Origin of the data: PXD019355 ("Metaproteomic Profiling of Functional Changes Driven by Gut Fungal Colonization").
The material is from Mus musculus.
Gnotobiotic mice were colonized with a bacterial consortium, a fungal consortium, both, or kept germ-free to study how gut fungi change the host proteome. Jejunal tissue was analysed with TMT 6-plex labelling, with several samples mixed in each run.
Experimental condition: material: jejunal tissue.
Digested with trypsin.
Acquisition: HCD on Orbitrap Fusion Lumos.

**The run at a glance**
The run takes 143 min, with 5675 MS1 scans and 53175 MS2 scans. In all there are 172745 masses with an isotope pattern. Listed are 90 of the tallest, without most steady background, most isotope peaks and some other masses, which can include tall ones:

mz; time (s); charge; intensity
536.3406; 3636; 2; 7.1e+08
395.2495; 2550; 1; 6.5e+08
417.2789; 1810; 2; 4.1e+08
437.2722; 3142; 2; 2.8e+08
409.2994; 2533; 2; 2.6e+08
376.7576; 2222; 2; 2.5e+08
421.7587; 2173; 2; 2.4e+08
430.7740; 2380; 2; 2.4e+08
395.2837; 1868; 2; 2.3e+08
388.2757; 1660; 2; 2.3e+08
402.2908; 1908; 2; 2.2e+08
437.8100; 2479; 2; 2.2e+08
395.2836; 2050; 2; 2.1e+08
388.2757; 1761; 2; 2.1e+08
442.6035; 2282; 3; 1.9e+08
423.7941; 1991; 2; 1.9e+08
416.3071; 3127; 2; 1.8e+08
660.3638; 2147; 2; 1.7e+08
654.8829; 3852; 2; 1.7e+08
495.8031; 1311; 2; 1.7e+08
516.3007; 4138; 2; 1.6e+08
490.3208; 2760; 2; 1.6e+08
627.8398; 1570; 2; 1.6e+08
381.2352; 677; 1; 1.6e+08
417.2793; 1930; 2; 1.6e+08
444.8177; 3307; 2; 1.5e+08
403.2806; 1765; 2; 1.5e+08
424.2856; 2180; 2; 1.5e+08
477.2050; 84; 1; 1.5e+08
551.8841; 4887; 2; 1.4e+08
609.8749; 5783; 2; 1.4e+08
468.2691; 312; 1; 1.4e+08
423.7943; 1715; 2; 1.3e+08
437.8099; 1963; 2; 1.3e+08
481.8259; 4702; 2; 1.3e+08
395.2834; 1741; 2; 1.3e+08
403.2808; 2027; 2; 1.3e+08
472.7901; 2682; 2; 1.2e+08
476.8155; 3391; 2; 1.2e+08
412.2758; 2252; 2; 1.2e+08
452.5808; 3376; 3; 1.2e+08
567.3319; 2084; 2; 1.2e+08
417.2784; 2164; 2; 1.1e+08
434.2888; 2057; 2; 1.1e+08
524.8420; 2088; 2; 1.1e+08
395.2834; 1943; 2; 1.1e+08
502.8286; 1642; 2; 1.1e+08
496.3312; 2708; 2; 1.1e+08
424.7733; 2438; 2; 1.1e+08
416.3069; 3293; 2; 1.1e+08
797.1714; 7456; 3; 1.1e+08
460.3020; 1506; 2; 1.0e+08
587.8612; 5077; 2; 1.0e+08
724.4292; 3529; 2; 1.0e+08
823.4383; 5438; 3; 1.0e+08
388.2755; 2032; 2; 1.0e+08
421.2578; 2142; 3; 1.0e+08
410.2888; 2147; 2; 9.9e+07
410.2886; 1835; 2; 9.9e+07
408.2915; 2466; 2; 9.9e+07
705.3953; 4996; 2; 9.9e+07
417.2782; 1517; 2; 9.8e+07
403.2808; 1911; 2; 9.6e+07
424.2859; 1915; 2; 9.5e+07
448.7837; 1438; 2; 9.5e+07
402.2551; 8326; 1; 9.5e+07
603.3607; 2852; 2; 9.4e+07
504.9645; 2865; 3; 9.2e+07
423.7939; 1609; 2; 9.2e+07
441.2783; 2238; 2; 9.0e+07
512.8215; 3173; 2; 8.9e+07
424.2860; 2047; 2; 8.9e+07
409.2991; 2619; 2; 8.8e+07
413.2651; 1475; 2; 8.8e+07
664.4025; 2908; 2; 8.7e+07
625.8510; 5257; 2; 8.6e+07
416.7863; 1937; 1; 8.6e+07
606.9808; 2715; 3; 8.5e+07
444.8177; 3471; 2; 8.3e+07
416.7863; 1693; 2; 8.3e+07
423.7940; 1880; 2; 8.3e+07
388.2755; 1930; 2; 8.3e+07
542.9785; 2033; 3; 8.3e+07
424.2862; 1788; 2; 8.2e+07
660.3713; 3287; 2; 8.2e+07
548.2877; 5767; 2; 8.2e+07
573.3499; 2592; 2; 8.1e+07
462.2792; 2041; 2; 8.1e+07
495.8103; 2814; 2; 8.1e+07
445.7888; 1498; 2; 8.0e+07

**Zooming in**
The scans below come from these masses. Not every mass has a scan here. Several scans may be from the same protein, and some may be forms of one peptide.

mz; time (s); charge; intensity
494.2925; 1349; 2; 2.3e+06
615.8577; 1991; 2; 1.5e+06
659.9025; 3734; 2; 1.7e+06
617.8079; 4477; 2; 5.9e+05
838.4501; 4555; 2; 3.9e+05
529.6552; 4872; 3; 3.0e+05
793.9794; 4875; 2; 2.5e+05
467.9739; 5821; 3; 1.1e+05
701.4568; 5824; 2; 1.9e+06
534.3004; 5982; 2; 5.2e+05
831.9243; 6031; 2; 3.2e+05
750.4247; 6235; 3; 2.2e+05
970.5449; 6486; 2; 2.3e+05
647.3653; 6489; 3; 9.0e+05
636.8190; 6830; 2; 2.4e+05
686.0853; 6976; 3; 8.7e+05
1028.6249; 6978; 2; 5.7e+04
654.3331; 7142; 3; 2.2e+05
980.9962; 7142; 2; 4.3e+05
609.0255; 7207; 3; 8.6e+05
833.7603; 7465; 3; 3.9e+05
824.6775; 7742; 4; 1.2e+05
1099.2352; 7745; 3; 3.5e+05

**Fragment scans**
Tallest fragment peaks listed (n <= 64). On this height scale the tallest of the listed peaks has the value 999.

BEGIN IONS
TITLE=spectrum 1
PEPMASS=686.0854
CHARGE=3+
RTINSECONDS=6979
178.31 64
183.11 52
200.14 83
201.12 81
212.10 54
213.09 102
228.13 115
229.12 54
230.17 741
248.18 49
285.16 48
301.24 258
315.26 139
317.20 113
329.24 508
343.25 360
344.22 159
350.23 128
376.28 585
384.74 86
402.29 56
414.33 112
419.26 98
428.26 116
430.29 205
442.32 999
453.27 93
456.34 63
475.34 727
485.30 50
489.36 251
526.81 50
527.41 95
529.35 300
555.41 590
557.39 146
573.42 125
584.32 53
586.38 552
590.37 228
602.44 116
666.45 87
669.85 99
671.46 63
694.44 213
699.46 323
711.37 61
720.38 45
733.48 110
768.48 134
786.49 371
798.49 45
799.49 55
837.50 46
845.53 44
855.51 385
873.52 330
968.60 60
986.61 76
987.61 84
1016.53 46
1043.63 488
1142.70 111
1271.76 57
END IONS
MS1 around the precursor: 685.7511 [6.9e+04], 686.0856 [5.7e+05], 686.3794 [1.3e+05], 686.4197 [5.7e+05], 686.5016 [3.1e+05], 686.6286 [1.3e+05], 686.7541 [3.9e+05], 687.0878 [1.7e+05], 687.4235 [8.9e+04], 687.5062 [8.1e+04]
Identified fragments: [(376.28, "y1 +K[TMT6plex]"), (475.34, "y2 +V"), (590.37, "y3 +D"), (344.22, "y4^2+ +P"), (317.20, "b1 +[TMT6plex]-S"), (430.29, "b2 +I"), (529.35, "b3 +V"), (586.38, "b4 +G"), (699.46, "b5 +L"), (786.49, "b6 +S"), (873.52, "b7 +S"), (986.61, "b8 +L"), (1043.63, "b9 +G"), (1142.70, "b10 +V"), (384.74, "y5-H2O^2+"), (768.48, "b6-H2O"), (855.51, "b7-H2O"), (968.60, "b8-H2O"), (402.29, "a2"), (671.46, "a5"), (845.53, "a7"), (183.11, "LS-H2O internal"), (200.14, "VQ-CO internal"), (201.12, "LS internal"), (213.09, "PD internal"), (228.13, "VQ internal"), (285.16, "GVQ internal"), (230.17, "tag ion"), (987.61, "b8 isotope")]
Possible peptides:
  [TMT6plex]-SIVGLSSLGVQVPDVK[TMT6plex]	0.99

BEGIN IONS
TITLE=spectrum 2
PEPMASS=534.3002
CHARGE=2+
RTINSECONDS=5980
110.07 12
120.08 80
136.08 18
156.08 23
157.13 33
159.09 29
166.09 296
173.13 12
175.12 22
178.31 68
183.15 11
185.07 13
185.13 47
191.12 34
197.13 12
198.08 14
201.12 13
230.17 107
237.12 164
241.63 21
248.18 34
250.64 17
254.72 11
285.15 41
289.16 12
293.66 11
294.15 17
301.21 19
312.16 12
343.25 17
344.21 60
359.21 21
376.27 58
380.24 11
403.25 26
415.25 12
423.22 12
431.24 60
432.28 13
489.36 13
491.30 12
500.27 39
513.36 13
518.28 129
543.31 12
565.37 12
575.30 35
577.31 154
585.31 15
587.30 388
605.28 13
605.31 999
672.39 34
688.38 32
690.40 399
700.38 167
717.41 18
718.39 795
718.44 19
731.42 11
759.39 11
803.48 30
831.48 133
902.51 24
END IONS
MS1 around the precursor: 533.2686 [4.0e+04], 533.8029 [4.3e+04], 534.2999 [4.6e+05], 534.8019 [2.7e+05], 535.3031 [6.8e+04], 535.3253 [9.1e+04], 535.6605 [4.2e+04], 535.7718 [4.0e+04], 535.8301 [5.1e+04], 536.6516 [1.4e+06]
Identified fragments: [(166.09, "y1 +F"), (237.12, "y2 +A"), (344.21, "b1 +[TMT6plex]-N"), (431.24, "b2 +S"), (518.28, "b3 +S"), (605.31, "b4 +S"), (718.39, "b5 +I"), (831.48, "b6 +I"), (902.51, "b7 +A"), (500.27, "b3-H2O"), (587.30, "b4-H2O"), (700.38, "b5-H2O"), (403.25, "a2"), (577.31, "a4"), (690.40, "a5"), (803.48, "a6"), (157.13, "IA-CO internal"), (173.13, "SI-CO internal"), (185.13, "IA internal"), (201.12, "SI internal"), (120.08, "F immonium"), (230.17, "tag ion")]
Possible peptides:
  [TMT6plex]-NSSSIIAF	0.99

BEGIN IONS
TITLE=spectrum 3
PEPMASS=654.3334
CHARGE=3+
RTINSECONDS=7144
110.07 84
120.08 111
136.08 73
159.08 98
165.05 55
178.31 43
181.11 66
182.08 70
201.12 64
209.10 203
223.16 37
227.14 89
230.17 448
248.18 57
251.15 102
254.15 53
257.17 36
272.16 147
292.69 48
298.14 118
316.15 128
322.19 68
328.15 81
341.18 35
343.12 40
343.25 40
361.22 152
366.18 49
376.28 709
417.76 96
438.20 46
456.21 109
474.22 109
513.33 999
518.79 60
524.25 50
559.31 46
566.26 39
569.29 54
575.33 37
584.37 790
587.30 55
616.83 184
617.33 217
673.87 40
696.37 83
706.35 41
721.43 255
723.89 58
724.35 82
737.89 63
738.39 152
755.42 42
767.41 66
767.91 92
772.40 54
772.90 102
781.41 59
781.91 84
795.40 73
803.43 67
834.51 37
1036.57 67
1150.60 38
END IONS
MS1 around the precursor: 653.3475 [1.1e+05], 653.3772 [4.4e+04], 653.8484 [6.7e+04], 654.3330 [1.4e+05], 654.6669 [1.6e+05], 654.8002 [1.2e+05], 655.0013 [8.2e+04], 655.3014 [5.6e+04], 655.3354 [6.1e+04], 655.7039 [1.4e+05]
Identified fragments: [(182.08, "y1 +Y"), (559.31, "b8^2+"), (616.83, "b9^2+ +D"), (737.89, "b11^2+ +LE"), (781.41, "b12^2+ +S"), (755.42, "b5-NH3"), (772.40, "b12-H2O^2+"), (120.08, "F immonium"), (136.08, "Y immonium"), (230.17, "tag ion"), (617.33, "b9^2+ isotope"), (781.91, "b12^2+ isotope")]
Possible peptides:
  [TMT6plex]-ASLDRPFTDLESAFY	0.75

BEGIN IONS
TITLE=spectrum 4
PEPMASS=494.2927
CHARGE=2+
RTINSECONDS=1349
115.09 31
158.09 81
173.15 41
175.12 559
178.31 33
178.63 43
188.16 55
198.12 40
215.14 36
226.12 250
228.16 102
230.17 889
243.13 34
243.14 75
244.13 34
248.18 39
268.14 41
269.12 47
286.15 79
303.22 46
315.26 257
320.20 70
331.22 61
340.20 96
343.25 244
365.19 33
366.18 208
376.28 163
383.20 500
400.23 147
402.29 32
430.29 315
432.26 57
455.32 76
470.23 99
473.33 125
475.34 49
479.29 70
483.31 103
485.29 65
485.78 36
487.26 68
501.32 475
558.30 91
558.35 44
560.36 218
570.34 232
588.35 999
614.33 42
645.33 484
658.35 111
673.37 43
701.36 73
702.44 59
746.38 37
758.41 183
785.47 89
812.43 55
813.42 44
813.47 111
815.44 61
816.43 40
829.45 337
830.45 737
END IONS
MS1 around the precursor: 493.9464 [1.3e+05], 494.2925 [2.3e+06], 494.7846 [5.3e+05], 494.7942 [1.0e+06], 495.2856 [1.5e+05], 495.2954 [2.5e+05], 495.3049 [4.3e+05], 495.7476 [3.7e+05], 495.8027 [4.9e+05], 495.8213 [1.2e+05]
Identified fragments: [(175.12, "y1 +R"), (400.23, "y3 +PQ"), (487.26, "y4 +S"), (558.30, "y5 +A"), (645.33, "y6 +S"), (343.25, "b1 +[TMT6plex]-I"), (430.29, "b2 +S"), (501.32, "b3 +A"), (588.35, "b4 +S"), (158.09, "y1-NH3"), (286.15, "y2-NH3"), (383.20, "y3-NH3"), (470.23, "y4-NH3"), (483.31, "b3-H2O"), (570.34, "b4-H2O"), (315.26, "a1"), (402.29, "a2"), (473.33, "a3"), (560.36, "a4"), (485.29, "precursor-H2O^2+"), (485.78, "precursor-NH3^2+"), (198.12, "PQ-CO internal"), (226.12, "PQ internal"), (230.17, "tag ion")]
Possible peptides:
  [TMT6plex]-ISASPQR	0.98

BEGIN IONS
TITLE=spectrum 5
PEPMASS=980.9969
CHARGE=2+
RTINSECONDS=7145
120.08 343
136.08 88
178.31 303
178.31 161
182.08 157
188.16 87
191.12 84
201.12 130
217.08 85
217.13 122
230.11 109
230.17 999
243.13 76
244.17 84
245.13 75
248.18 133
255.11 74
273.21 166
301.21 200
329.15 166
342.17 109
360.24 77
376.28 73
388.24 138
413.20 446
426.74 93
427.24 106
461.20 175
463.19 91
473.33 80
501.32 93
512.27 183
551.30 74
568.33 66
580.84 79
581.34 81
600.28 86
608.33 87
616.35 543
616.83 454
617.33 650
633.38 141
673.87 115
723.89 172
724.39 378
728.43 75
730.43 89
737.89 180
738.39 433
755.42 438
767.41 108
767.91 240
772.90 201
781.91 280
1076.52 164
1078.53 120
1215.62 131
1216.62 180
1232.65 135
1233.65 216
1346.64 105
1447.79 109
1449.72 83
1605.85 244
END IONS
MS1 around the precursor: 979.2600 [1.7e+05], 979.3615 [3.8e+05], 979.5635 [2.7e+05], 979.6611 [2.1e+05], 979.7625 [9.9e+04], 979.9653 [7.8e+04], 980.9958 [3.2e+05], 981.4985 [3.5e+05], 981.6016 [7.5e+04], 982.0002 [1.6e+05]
Identified fragments: [(182.08, "y1 +Y"), (329.15, "y2 +F"), (301.21, "b1 +[TMT6plex]-A"), (388.24, "b2 +S"), (501.32, "b3 +L"), (616.35, "b4 +D"), (1232.65, "b9"), (616.83, "b9^2+"), (737.89, "b11^2+ +LE"), (755.42, "b5-NH3"), (1215.62, "b9-NH3"), (273.21, "a1"), (360.24, "a2"), (473.33, "a3"), (461.20, "PFTD internal"), (120.08, "F immonium"), (136.08, "Y immonium"), (230.17, "tag ion"), (617.33, "b9^2+ isotope"), (1216.62, "b9-NH3 isotope")]
Possible peptides:
  [TMT6plex]-ASLDRPFTDLESAFY	0.99

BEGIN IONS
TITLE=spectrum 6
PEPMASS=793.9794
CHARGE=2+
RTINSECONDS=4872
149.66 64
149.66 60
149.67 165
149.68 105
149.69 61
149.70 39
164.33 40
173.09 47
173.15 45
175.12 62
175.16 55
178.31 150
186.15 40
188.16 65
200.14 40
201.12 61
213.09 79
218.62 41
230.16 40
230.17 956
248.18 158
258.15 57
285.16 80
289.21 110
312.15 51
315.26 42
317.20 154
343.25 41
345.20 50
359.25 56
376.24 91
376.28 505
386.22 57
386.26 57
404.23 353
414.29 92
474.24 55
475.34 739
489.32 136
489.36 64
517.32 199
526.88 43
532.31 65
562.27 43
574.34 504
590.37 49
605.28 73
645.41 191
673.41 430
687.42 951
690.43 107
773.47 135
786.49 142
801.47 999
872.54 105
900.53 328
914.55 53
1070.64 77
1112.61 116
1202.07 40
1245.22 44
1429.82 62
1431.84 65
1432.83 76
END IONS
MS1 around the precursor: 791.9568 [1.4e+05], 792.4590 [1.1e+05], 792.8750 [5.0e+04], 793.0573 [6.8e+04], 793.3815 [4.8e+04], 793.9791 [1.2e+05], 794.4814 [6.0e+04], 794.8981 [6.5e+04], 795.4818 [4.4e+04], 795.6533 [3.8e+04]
Compared with scan 1, the neutral mass is about 469.29 Da lighter. Recurring here: that scan's b1, y1, y2 and y3. Moved by the same mass: that scan's b7 to 404.23 (b2 here), b8 to 517.32 (b3 here), b9 to 574.34 (b4 here), b10 to 673.41 (b5 here).
Identified fragments: [(376.28, "y1 +K[TMT6plex]"), (475.34, "y2 +V"), (590.37, "y3 +D"), (687.42, "y4 +P"), (786.49, "y5 +V"), (914.55, "y6 +Q"), (1070.64, "y8 +GV"), (317.20, "b1 +[TMT6plex]-S"), (404.23, "b2 +S"), (517.32, "b3 +L"), (574.34, "b4 +G"), (673.41, "b5 +V"), (801.47, "b6 +Q"), (900.53, "b7 +V"), (1112.61, "b9 +PD"), (359.25, "y1-NH3"), (386.22, "b2-H2O"), (289.21, "a1"), (376.24, "a2"), (489.32, "a3"), (645.41, "a5"), (773.47, "a6"), (872.54, "a7"), (201.12, "SL internal"), (213.09, "PD internal"), (258.15, "SLG internal"), (285.16, "GVQ internal"), (312.15, "VPD internal"), (230.17, "tag ion")]
Possible peptides:
  [TMT6plex]-SSLGVQVPDVK[TMT6plex]	0.99

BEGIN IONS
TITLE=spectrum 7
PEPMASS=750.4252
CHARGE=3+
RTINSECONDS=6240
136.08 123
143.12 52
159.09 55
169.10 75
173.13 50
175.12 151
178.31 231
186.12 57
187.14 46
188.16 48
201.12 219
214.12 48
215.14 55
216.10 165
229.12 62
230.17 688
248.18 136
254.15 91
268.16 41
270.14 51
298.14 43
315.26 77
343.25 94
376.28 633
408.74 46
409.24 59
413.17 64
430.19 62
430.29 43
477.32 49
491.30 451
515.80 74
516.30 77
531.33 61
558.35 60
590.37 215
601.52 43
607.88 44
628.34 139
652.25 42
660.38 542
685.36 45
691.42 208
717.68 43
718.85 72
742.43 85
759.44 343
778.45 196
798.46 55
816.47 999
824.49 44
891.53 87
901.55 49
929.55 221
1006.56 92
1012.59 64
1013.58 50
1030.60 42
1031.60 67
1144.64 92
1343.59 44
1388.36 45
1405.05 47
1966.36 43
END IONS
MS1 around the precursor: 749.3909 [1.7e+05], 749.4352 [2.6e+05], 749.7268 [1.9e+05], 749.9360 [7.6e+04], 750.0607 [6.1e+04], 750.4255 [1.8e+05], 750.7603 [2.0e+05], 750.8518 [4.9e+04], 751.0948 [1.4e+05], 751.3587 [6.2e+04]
Identified fragments: [(376.28, "y1 +K[TMT6plex]"), (491.30, "y2 +D"), (590.37, "y3 +V"), (691.42, "y4 +T"), (778.45, "y5 +S"), (891.53, "y6 +L"), (1006.56, "y7 +D"), (343.25, "b1 +[TMT6plex]-I"), (430.29, "b2 +S"), (531.33, "b3 +T"), (660.38, "b4 +E"), (759.44, "b5 +V"), (816.47, "b6 +G"), (929.55, "b7 +I"), (1030.60, "b8 +T"), (1144.64, "b9 +N"), (798.46, "b6-H2O"), (1012.59, "b8-H2O"), (315.26, "a1"), (901.55, "a7"), (173.13, "LS-CO internal"), (186.12, "NV-CO internal"), (187.14, "IT-CO internal"), (201.12, "LS internal"), (214.12, "NV internal"), (215.14, "IT internal"), (216.10, "TN internal"), (229.12, "EV internal"), (430.19, "TNVD internal"), (230.17, "tag ion")]
Possible peptides:
  [TMT6plex]-ISTEVGITNVDLSTVDK[TMT6plex]	0.99

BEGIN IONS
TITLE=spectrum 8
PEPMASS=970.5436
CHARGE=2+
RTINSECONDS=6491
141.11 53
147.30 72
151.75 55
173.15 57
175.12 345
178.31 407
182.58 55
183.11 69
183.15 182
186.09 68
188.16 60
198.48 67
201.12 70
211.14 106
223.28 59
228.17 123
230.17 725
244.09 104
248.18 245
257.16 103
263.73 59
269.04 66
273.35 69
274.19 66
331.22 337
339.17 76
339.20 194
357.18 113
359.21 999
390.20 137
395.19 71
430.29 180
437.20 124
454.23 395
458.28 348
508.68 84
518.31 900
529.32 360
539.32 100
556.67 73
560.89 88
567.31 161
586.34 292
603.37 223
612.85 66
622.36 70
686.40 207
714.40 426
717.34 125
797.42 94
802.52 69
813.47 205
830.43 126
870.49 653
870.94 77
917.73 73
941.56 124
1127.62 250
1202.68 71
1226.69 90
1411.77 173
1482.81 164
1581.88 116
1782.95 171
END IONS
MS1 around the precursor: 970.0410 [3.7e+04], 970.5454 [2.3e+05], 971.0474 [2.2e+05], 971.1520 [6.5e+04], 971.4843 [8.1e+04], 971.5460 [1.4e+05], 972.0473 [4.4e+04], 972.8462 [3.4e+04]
Identified fragments: [(175.12, "y1 +R"), (274.19, "y2 +V"), (518.31, "y4 +LM"), (1127.62, "y10"), (1226.69, "y11 +V"), (1411.77, "y13 +GQ"), (1482.81, "y14 +A"), (1581.88, "y15 +V"), (359.21, "b1 +[TMT6plex]-E"), (458.28, "b2 +V"), (529.32, "b3 +A"), (586.34, "b4 +G"), (714.40, "b5 +Q"), (813.47, "b6 +V"), (870.49, "b7 +G"), (257.16, "y2-NH3"), (331.22, "a1"), (430.29, "a2"), (686.40, "a5"), (183.15, "PL-CO internal"), (186.09, "GQ internal"), (211.14, "PL internal"), (244.09, "QD internal"), (339.20, "PLQ internal"), (357.18, "LQD internal"), (454.23, "PLQD internal"), (567.31, "PLQDL internal"), (230.17, "tag ion")]
Possible peptides:
  [TMT6plex]-EVAGQVGVPLQDLMVR	0.99

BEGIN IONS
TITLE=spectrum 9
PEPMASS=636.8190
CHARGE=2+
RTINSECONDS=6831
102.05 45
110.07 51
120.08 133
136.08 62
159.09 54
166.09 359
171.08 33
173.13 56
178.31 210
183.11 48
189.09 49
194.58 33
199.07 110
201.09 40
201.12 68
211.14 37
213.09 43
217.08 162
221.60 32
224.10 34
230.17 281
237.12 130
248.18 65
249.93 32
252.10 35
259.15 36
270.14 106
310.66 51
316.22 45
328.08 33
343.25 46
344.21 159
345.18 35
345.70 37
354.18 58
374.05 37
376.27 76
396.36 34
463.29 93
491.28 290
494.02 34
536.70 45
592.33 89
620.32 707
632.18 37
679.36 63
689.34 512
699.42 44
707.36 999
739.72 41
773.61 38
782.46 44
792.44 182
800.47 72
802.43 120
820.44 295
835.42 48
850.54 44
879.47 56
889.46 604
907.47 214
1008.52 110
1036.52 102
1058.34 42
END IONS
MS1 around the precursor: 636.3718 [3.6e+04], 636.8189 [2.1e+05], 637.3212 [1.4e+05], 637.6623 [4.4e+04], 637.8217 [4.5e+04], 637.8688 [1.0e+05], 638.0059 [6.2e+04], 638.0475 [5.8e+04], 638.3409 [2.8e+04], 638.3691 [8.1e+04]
Identified fragments: [(166.09, "y1 +F"), (237.12, "y2 +A"), (344.21, "b1 +[TMT6plex]-N"), (491.28, "b2 +F"), (620.32, "b3 +E"), (707.36, "b4 +S"), (820.44, "b5 +L"), (907.47, "b6 +S"), (1036.52, "b7 +E"), (689.34, "b4-H2O"), (802.43, "b5-H2O"), (889.46, "b6-H2O"), (316.22, "a1"), (463.29, "a2"), (592.33, "a3"), (679.36, "a4"), (792.44, "a5"), (879.47, "a6"), (1008.52, "a7"), (173.13, "SL-CO internal"), (183.11, "SL-H2O internal"), (189.09, "ES-CO internal"), (199.07, "ES-H2O internal"), (201.09, "EA internal"), (201.12, "SL internal"), (217.08, "ES internal"), (102.05, "E immonium"), (120.08, "F immonium"), (230.17, "tag ion")]
Possible peptides:
  [TMT6plex]-NFESLSEAF	0.99

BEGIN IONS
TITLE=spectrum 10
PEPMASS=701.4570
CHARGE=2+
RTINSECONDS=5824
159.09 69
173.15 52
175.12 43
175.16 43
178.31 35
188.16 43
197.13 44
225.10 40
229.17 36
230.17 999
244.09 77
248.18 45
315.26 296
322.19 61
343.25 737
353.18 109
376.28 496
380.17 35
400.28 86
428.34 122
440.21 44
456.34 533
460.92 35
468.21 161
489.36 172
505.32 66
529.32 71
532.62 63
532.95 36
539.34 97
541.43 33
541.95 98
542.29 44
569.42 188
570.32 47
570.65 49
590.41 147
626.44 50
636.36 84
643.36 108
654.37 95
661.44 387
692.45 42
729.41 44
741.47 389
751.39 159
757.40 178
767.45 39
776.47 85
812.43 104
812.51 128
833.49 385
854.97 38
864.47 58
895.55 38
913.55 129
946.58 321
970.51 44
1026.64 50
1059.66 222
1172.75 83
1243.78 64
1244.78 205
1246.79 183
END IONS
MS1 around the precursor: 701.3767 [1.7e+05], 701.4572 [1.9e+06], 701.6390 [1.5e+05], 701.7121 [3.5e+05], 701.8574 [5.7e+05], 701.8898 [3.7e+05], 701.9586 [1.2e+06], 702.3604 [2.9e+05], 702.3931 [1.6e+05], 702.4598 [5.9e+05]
Identified fragments: [(376.28, "y1 +K[TMT6plex]"), (489.36, "y2 +L"), (590.41, "y3 +T"), (661.44, "y4 +A"), (776.47, "y5 +D"), (833.49, "y6 +G"), (946.58, "y7 +I"), (1059.66, "y8 +I"), (343.25, "b1 +[TMT6plex]-L"), (456.34, "b2 +I"), (569.42, "b3 +I"), (626.44, "b4 +G"), (741.47, "b5 +D"), (812.51, "b6 +A"), (913.55, "b7 +T"), (1026.64, "b8 +L"), (895.55, "b7-H2O"), (315.26, "a1"), (428.34, "a2"), (541.43, "a3"), (692.45, "precursor-H2O^2+"), (244.09, "GDA internal"), (230.17, "tag ion")]
Possible peptides:
  [TMT6plex]-LIIGDATLK[TMT6plex]	0.99

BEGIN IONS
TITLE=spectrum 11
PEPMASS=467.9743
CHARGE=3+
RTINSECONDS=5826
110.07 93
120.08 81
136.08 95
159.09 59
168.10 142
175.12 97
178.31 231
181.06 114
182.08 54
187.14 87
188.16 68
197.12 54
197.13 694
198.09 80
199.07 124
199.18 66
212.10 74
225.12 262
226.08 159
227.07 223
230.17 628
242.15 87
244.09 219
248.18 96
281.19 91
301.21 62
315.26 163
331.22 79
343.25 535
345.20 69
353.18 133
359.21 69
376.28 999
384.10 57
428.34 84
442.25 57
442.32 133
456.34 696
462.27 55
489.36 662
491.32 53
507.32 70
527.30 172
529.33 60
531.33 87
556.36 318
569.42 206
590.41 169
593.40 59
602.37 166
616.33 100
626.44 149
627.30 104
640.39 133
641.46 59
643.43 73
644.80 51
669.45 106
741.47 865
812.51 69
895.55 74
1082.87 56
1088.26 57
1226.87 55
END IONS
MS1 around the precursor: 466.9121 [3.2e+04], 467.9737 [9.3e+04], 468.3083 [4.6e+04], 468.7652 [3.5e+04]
Same neutral mass as scan 10, in a different charge state and at about the same time. The peaks in common include that scan's b2, b3, b4, b5, b6, y1, y2 and y3.
Identified fragments: [(376.28, "y1 +K[TMT6plex]"), (489.36, "y2 +L"), (590.41, "y3 +T"), (343.25, "b1 +[TMT6plex]-L"), (456.34, "b2 +I"), (569.42, "b3 +I"), (626.44, "b4 +G"), (741.47, "b5 +D"), (812.51, "b6 +A"), (643.43, "y4-H2O"), (895.55, "b7-H2O"), (315.26, "a1"), (428.34, "a2"), (244.09, "GDA internal"), (230.17, "tag ion")]
Possible peptides:
  [TMT6plex]-LIIGDATLK[TMT6plex]	0.99

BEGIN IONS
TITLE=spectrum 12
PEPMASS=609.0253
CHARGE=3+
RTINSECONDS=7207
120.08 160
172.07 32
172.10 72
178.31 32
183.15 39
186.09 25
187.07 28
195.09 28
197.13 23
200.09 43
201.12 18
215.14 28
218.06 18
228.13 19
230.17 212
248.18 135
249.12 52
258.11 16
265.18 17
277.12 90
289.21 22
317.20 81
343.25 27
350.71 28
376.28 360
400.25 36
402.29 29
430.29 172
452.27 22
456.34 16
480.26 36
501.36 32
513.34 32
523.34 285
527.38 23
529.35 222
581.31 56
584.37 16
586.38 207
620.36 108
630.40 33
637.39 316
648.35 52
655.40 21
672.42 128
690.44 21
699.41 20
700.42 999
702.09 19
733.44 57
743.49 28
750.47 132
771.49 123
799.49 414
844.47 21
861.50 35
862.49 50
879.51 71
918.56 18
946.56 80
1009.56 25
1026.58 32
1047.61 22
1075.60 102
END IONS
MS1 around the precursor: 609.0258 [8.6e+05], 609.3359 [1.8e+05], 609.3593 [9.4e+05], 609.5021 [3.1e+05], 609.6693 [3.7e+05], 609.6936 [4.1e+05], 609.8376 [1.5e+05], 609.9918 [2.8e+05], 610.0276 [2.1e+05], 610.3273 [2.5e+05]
Identified fragments: [(376.28, "y1 +K[TMT6plex]"), (523.34, "y2 +F"), (637.39, "y3 +N"), (750.47, "y4 +L"), (879.51, "y5 +E"), (1026.58, "y6 +F"), (317.20, "b1 +[TMT6plex]-S"), (430.29, "b2 +L"), (529.35, "b3 +V"), (586.38, "b4 +G"), (700.42, "b5 +N"), (799.49, "b6 +V"), (946.56, "b7 +F"), (1075.60, "b8 +E"), (733.44, "y4-NH3"), (861.50, "y5-H2O"), (862.49, "y5-NH3"), (1009.56, "y6-NH3"), (289.21, "a1"), (402.29, "a2"), (501.36, "a3"), (672.42, "a5"), (771.49, "a6"), (918.56, "a7"), (1047.61, "a8"), (172.07, "GN internal"), (228.13, "LN internal"), (249.12, "FE-CO internal"), (277.12, "FE internal"), (120.08, "F immonium"), (230.17, "tag ion")]
Possible peptides:
  [TMT6plex]-SLVGNVFELNFK[TMT6plex]	0.99

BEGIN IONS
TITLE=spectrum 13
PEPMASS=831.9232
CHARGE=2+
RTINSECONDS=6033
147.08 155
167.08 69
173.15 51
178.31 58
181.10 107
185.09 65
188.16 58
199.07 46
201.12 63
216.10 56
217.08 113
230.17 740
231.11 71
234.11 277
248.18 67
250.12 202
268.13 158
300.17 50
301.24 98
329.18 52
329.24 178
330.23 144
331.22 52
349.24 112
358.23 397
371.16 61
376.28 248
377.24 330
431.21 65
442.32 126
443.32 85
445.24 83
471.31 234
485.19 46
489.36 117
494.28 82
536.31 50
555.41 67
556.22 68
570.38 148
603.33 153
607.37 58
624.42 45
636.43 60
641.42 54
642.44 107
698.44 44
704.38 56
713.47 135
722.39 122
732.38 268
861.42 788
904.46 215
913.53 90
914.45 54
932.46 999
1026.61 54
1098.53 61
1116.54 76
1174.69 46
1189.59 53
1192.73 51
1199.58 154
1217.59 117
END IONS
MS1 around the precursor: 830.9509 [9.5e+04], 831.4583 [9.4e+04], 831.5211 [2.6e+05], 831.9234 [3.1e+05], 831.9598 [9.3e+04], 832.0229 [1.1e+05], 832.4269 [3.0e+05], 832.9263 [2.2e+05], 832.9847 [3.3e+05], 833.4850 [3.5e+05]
Identified fragments: [(147.08, "y1 +Q"), (234.11, "y2 +S"), (377.24, "b1 +[TMT6plex]-F"), (603.33, "b3 +PE"), (732.38, "b4 +E"), (861.42, "b5 +E"), (932.46, "b6 +A"), (1116.54, "b8 +PS"), (1217.59, "b9 +T"), (216.10, "y2-H2O"), (217.08, "y2-NH3"), (329.18, "y3-H2O"), (914.45, "b6-H2O"), (1098.53, "b8-H2O"), (1199.58, "b9-H2O"), (349.24, "a1"), (704.38, "a4"), (904.46, "a6"), (1189.59, "a9"), (167.08, "PS-H2O internal"), (185.09, "PS internal"), (201.12, "TV internal"), (485.19, "PEEE internal"), (556.22, "PEEEA internal"), (230.17, "tag ion")]
Possible peptides:
  [TMT6plex]-FPEEEAPSTVLSQ	0.99

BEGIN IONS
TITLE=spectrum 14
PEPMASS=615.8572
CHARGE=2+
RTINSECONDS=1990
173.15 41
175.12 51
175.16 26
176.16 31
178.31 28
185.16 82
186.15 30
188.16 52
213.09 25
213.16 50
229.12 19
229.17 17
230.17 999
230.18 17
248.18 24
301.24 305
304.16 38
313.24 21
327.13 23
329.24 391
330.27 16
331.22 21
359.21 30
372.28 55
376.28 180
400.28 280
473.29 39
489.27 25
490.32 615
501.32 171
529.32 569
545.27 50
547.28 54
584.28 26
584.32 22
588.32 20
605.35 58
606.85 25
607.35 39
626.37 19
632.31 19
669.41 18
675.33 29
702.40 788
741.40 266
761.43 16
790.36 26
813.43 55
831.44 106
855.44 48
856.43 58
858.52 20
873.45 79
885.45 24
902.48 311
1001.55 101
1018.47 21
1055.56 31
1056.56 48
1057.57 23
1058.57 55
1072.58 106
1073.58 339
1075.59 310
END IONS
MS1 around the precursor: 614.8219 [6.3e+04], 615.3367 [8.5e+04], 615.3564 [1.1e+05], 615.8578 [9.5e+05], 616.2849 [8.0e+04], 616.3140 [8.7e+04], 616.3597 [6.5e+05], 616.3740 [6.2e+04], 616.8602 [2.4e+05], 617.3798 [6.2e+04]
Identified fragments: [(376.28, "y1 +K[TMT6plex]"), (490.32, "y2 +N"), (605.35, "y3 +D"), (702.40, "y4 +P"), (831.44, "y5 +E"), (902.48, "y6 +A"), (329.24, "b1 +[TMT6plex]-V"), (400.28, "b2 +A"), (529.32, "b3 +E"), (626.37, "b4 +P"), (741.40, "b5 +D"), (855.44, "b6 +N"), (473.29, "y2-NH3"), (588.32, "y3-NH3"), (813.43, "y5-H2O"), (885.45, "y6-NH3"), (301.24, "a1"), (372.28, "a2"), (501.32, "a3"), (606.85, "precursor-H2O^2+"), (607.35, "precursor-NH3^2+"), (213.09, "PD internal"), (327.13, "PDN internal"), (230.17, "tag ion")]
Possible peptides:
  [TMT6plex]-VAEPDNK[TMT6plex]	0.99

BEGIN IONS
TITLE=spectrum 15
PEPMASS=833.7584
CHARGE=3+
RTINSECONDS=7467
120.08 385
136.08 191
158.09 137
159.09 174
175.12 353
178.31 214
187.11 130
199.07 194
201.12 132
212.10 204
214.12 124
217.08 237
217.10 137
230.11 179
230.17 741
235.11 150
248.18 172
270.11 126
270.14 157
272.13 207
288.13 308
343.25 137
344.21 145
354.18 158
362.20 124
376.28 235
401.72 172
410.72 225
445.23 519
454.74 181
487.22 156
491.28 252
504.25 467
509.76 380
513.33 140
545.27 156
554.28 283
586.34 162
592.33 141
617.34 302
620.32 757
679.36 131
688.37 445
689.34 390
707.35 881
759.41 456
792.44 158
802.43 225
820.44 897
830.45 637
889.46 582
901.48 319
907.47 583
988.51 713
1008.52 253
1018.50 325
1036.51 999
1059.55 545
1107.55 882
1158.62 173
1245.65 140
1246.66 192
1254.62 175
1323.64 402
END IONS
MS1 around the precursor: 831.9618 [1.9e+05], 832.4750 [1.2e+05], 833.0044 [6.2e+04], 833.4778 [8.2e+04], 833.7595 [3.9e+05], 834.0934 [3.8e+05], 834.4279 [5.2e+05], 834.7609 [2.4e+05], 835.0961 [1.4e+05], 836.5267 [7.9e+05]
Compared with scan 9, this peptide measures about 1226.63 Da heavier. The peaks in common include that scan's b1, b2, b3, b4, b5, b6 and b7.
Identified fragments: [(175.12, "y1 +R"), (504.25, "y4 +SQN"), (617.34, "y5 +L"), (688.37, "y6 +A"), (759.41, "y7 +A"), (830.45, "y8 +A"), (901.48, "y9 +A"), (988.51, "y10 +S"), (1059.55, "y11 +A"), (1158.62, "y12 +V"), (1245.65, "y13 +S"), (344.21, "b1 +[TMT6plex]-N"), (491.28, "b2 +F"), (620.32, "b3 +E"), (707.35, "b4 +S"), (820.44, "b5 +L"), (907.47, "b6 +S"), (1036.51, "b7 +E"), (1107.55, "b8 +A"), (1254.62, "b9 +F"), (158.09, "y1-NH3"), (272.13, "y2-NH3"), (487.22, "y4-NH3"), (689.34, "b4-H2O"), (802.43, "b5-H2O"), (889.46, "b6-H2O"), (1018.50, "b7-H2O"), (1323.64, "b10-H2O"), (592.33, "a3"), (679.36, "a4"), (792.44, "a5"), (1008.52, "a7"), (187.11, "SV internal"), (199.07, "ES-H2O internal"), (201.12, "SL internal"), (212.10, "ASA-H2O internal"), (214.12, "AAA internal"), (217.08, "ES internal"), (217.10, "FS-H2O internal"), (230.11, "ASA internal"), (235.11, "FS internal"), (120.08, "F immonium"), (230.17, "tag ion"), (1246.66, "y13 isotope")]
Possible peptides:
  [TMT6plex]-NFESLSEAFSVASAAAALSQNR	0.99

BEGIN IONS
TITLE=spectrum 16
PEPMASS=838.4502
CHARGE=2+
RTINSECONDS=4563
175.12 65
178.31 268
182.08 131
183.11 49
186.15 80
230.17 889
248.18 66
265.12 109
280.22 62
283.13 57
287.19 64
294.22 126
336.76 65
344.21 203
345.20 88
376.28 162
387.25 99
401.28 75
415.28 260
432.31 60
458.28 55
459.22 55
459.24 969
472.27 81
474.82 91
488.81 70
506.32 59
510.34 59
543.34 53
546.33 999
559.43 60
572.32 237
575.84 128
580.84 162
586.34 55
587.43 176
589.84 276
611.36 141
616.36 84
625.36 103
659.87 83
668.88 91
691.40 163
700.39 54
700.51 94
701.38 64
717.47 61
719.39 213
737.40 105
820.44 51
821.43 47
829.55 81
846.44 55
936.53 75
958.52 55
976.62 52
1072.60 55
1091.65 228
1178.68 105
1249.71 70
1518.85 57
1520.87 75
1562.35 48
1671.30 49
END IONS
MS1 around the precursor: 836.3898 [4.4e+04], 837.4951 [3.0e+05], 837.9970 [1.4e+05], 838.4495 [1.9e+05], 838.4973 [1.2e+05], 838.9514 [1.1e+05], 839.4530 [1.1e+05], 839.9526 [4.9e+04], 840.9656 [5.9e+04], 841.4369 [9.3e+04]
Identified fragments: [(182.08, "y1 +Y"), (283.13, "y2 +T"), (587.43, "b1 +[TMT6plex]-K[TMT6plex]"), (700.51, "b2 +I"), (829.55, "b3 +E"), (976.62, "b4 +F"), (1091.65, "b5 +D"), (546.33, "b5^2+"), (1178.68, "b6 +S"), (589.84, "b6^2+"), (1249.71, "b7 +A"), (625.36, "b7^2+"), (668.88, "b8^2+ +S"), (265.12, "y2-H2O"), (580.84, "b6-H2O^2+"), (616.36, "b7-H2O^2+"), (659.87, "b8-H2O^2+"), (559.43, "a1"), (230.17, "tag ion")]
Possible peptides:
  [TMT6plex]-K[TMT6plex]IEFDSASGTY	0.99

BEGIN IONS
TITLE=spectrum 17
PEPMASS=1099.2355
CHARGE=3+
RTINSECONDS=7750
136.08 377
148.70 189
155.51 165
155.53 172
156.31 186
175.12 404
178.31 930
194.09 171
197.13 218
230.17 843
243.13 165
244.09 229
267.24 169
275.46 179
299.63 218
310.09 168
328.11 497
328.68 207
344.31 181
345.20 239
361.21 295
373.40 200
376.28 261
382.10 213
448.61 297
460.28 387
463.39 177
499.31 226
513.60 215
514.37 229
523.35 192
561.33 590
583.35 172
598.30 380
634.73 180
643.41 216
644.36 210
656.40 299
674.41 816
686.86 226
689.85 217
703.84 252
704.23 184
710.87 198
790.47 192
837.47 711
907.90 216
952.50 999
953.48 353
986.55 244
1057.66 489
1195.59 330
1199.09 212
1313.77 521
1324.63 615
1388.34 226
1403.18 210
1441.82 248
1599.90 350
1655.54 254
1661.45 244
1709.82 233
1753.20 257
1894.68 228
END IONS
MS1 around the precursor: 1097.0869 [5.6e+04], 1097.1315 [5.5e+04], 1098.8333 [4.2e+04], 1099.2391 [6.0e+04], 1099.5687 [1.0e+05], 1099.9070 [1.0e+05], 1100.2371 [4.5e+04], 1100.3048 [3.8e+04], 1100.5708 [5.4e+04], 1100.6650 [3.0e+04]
Identified fragments: [(175.12, "y1 +R"), (514.37, "y4 +LIL"), (643.41, "y5 +E"), (1057.66, "y9"), (1313.77, "y12 +GAQ"), (1599.90, "y15 +SAQ"), (986.55, "y19^2+"), (361.21, "b1 +[TMT6plex]-M"), (460.28, "b2 +V"), (561.33, "b3 +T"), (674.41, "b4 +L"), (837.47, "b5 +Y"), (952.50, "b6 +D"), (1195.59, "b8 +NE"), (1324.63, "b9 +E"), (656.40, "b4-H2O"), (243.13, "EL internal"), (244.09, "NE internal"), (136.08, "Y immonium"), (230.17, "tag ion")]
Possible peptides:
  [TMT6plex]-MVTLYDNEEVGSESAQGAQSLLTELILR	0.99

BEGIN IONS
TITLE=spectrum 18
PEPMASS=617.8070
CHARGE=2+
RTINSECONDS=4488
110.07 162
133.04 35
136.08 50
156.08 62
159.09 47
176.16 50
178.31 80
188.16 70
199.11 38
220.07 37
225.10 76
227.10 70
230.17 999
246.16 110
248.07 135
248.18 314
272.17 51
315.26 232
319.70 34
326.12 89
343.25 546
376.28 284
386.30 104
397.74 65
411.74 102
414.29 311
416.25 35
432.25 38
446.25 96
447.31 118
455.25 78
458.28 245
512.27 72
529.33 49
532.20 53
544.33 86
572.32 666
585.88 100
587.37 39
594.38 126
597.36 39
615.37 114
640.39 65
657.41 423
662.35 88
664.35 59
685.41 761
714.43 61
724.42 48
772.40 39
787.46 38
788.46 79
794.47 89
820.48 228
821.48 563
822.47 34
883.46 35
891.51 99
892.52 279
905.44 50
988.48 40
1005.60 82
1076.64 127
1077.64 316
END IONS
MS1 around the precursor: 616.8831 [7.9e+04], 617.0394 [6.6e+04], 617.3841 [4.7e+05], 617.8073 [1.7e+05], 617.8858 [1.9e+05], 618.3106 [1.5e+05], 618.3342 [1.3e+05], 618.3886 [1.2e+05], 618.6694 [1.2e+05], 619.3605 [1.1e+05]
Identified fragments: [(326.12, "y2 +C[Carbamidomethyl]F"), (343.25, "b1 +[TMT6plex]-L"), (458.28, "b2 +D"), (572.32, "b3 +N"), (685.41, "b4 +L"), (822.47, "b5 +H"), (411.74, "b5^2+"), (455.25, "b6^2+ +S"), (532.20, "y4-H2O"), (446.25, "b6-H2O^2+"), (315.26, "a1"), (544.33, "a3"), (657.41, "a4"), (794.47, "a5"), (110.07, "H immonium"), (133.04, "C(cam) immonium"), (230.17, "tag ion")]
Possible peptides:
  [TMT6plex]-LDNLHSC[Carbamidomethyl]F	0.98

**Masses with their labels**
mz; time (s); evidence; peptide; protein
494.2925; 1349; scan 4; [TMT6plex]-ISASPQR; Dnpep
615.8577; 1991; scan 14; [TMT6plex]-VAEPDNK[TMT6plex]; Rpn2 (or a close relative)
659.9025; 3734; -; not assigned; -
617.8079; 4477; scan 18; [TMT6plex]-LDNLHSC[Carbamidomethyl]F; Dnpep
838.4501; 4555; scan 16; [TMT6plex]-K[TMT6plex]IEFDSASGTY; Rpn2
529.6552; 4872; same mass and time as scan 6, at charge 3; [TMT6plex]-SSLGVQVPDVK[TMT6plex]; Rpn2
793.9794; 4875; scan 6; [TMT6plex]-SSLGVQVPDVK[TMT6plex]; Rpn2
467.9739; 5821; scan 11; [TMT6plex]-LIIGDATLK[TMT6plex]; Rpn2
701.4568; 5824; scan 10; [TMT6plex]-LIIGDATLK[TMT6plex]; Rpn2
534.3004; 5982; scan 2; [TMT6plex]-NSSSIIAF; Dnpep
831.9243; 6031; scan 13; [TMT6plex]-FPEEEAPSTVLSQ; Rpn2
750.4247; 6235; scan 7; [TMT6plex]-ISTEVGITNVDLSTVDK[TMT6plex]; Rpn2
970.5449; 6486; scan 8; [TMT6plex]-EVAGQVGVPLQDLMVR; Dnpep
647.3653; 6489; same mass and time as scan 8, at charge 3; [TMT6plex]-EVAGQVGVPLQDLMVR; Dnpep
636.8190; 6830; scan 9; [TMT6plex]-NFESLSEAF; Rpn2
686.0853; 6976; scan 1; [TMT6plex]-SIVGLSSLGVQVPDVK[TMT6plex]; Rpn2
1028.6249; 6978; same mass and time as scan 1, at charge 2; [TMT6plex]-SIVGLSSLGVQVPDVK[TMT6plex]; Rpn2
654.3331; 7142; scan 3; [TMT6plex]-ASLDRPFTDLESAFY (uncertain); Rpn2, if the peptide is right
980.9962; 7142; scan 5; [TMT6plex]-ASLDRPFTDLESAFY; Rpn2
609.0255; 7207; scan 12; [TMT6plex]-SLVGNVFELNFK[TMT6plex]; Rpn2
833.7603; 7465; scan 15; [TMT6plex]-NFESLSEAFSVASAAAALSQNR; Rpn2
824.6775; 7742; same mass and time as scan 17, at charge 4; [TMT6plex]-MVTLYDNEEVGSESAQGAQSLLTELILR; Dnpep
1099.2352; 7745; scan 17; [TMT6plex]-MVTLYDNEEVGSESAQGAQSLLTELILR; Dnpep

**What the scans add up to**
- Scans 1, 5, 6, 7, 9, 10, 11, 12, 13, 14, 15 and 16: 11 peptides of Dolichyl-diphosphooligosaccharide--protein glycosyltransferase subunit 2 (Rpn2, Q9DBG6). These scans cover residues 39-69, 245-266, 326-337, 369-385, 450-456, 469-479, 483-491 and 505-517 of its 631 residues. 1 of the peptides could also come from a close relative. Scan 3 may belong here too.
- Scans 2, 4, 8, 17 and 18: 5 peptides of Aspartyl aminopeptidase (Dnpep, Q9Z2W0). These scans cover residues 67-74, 261-268, 292-319, 321-327 and 391-406 of its 473 residues.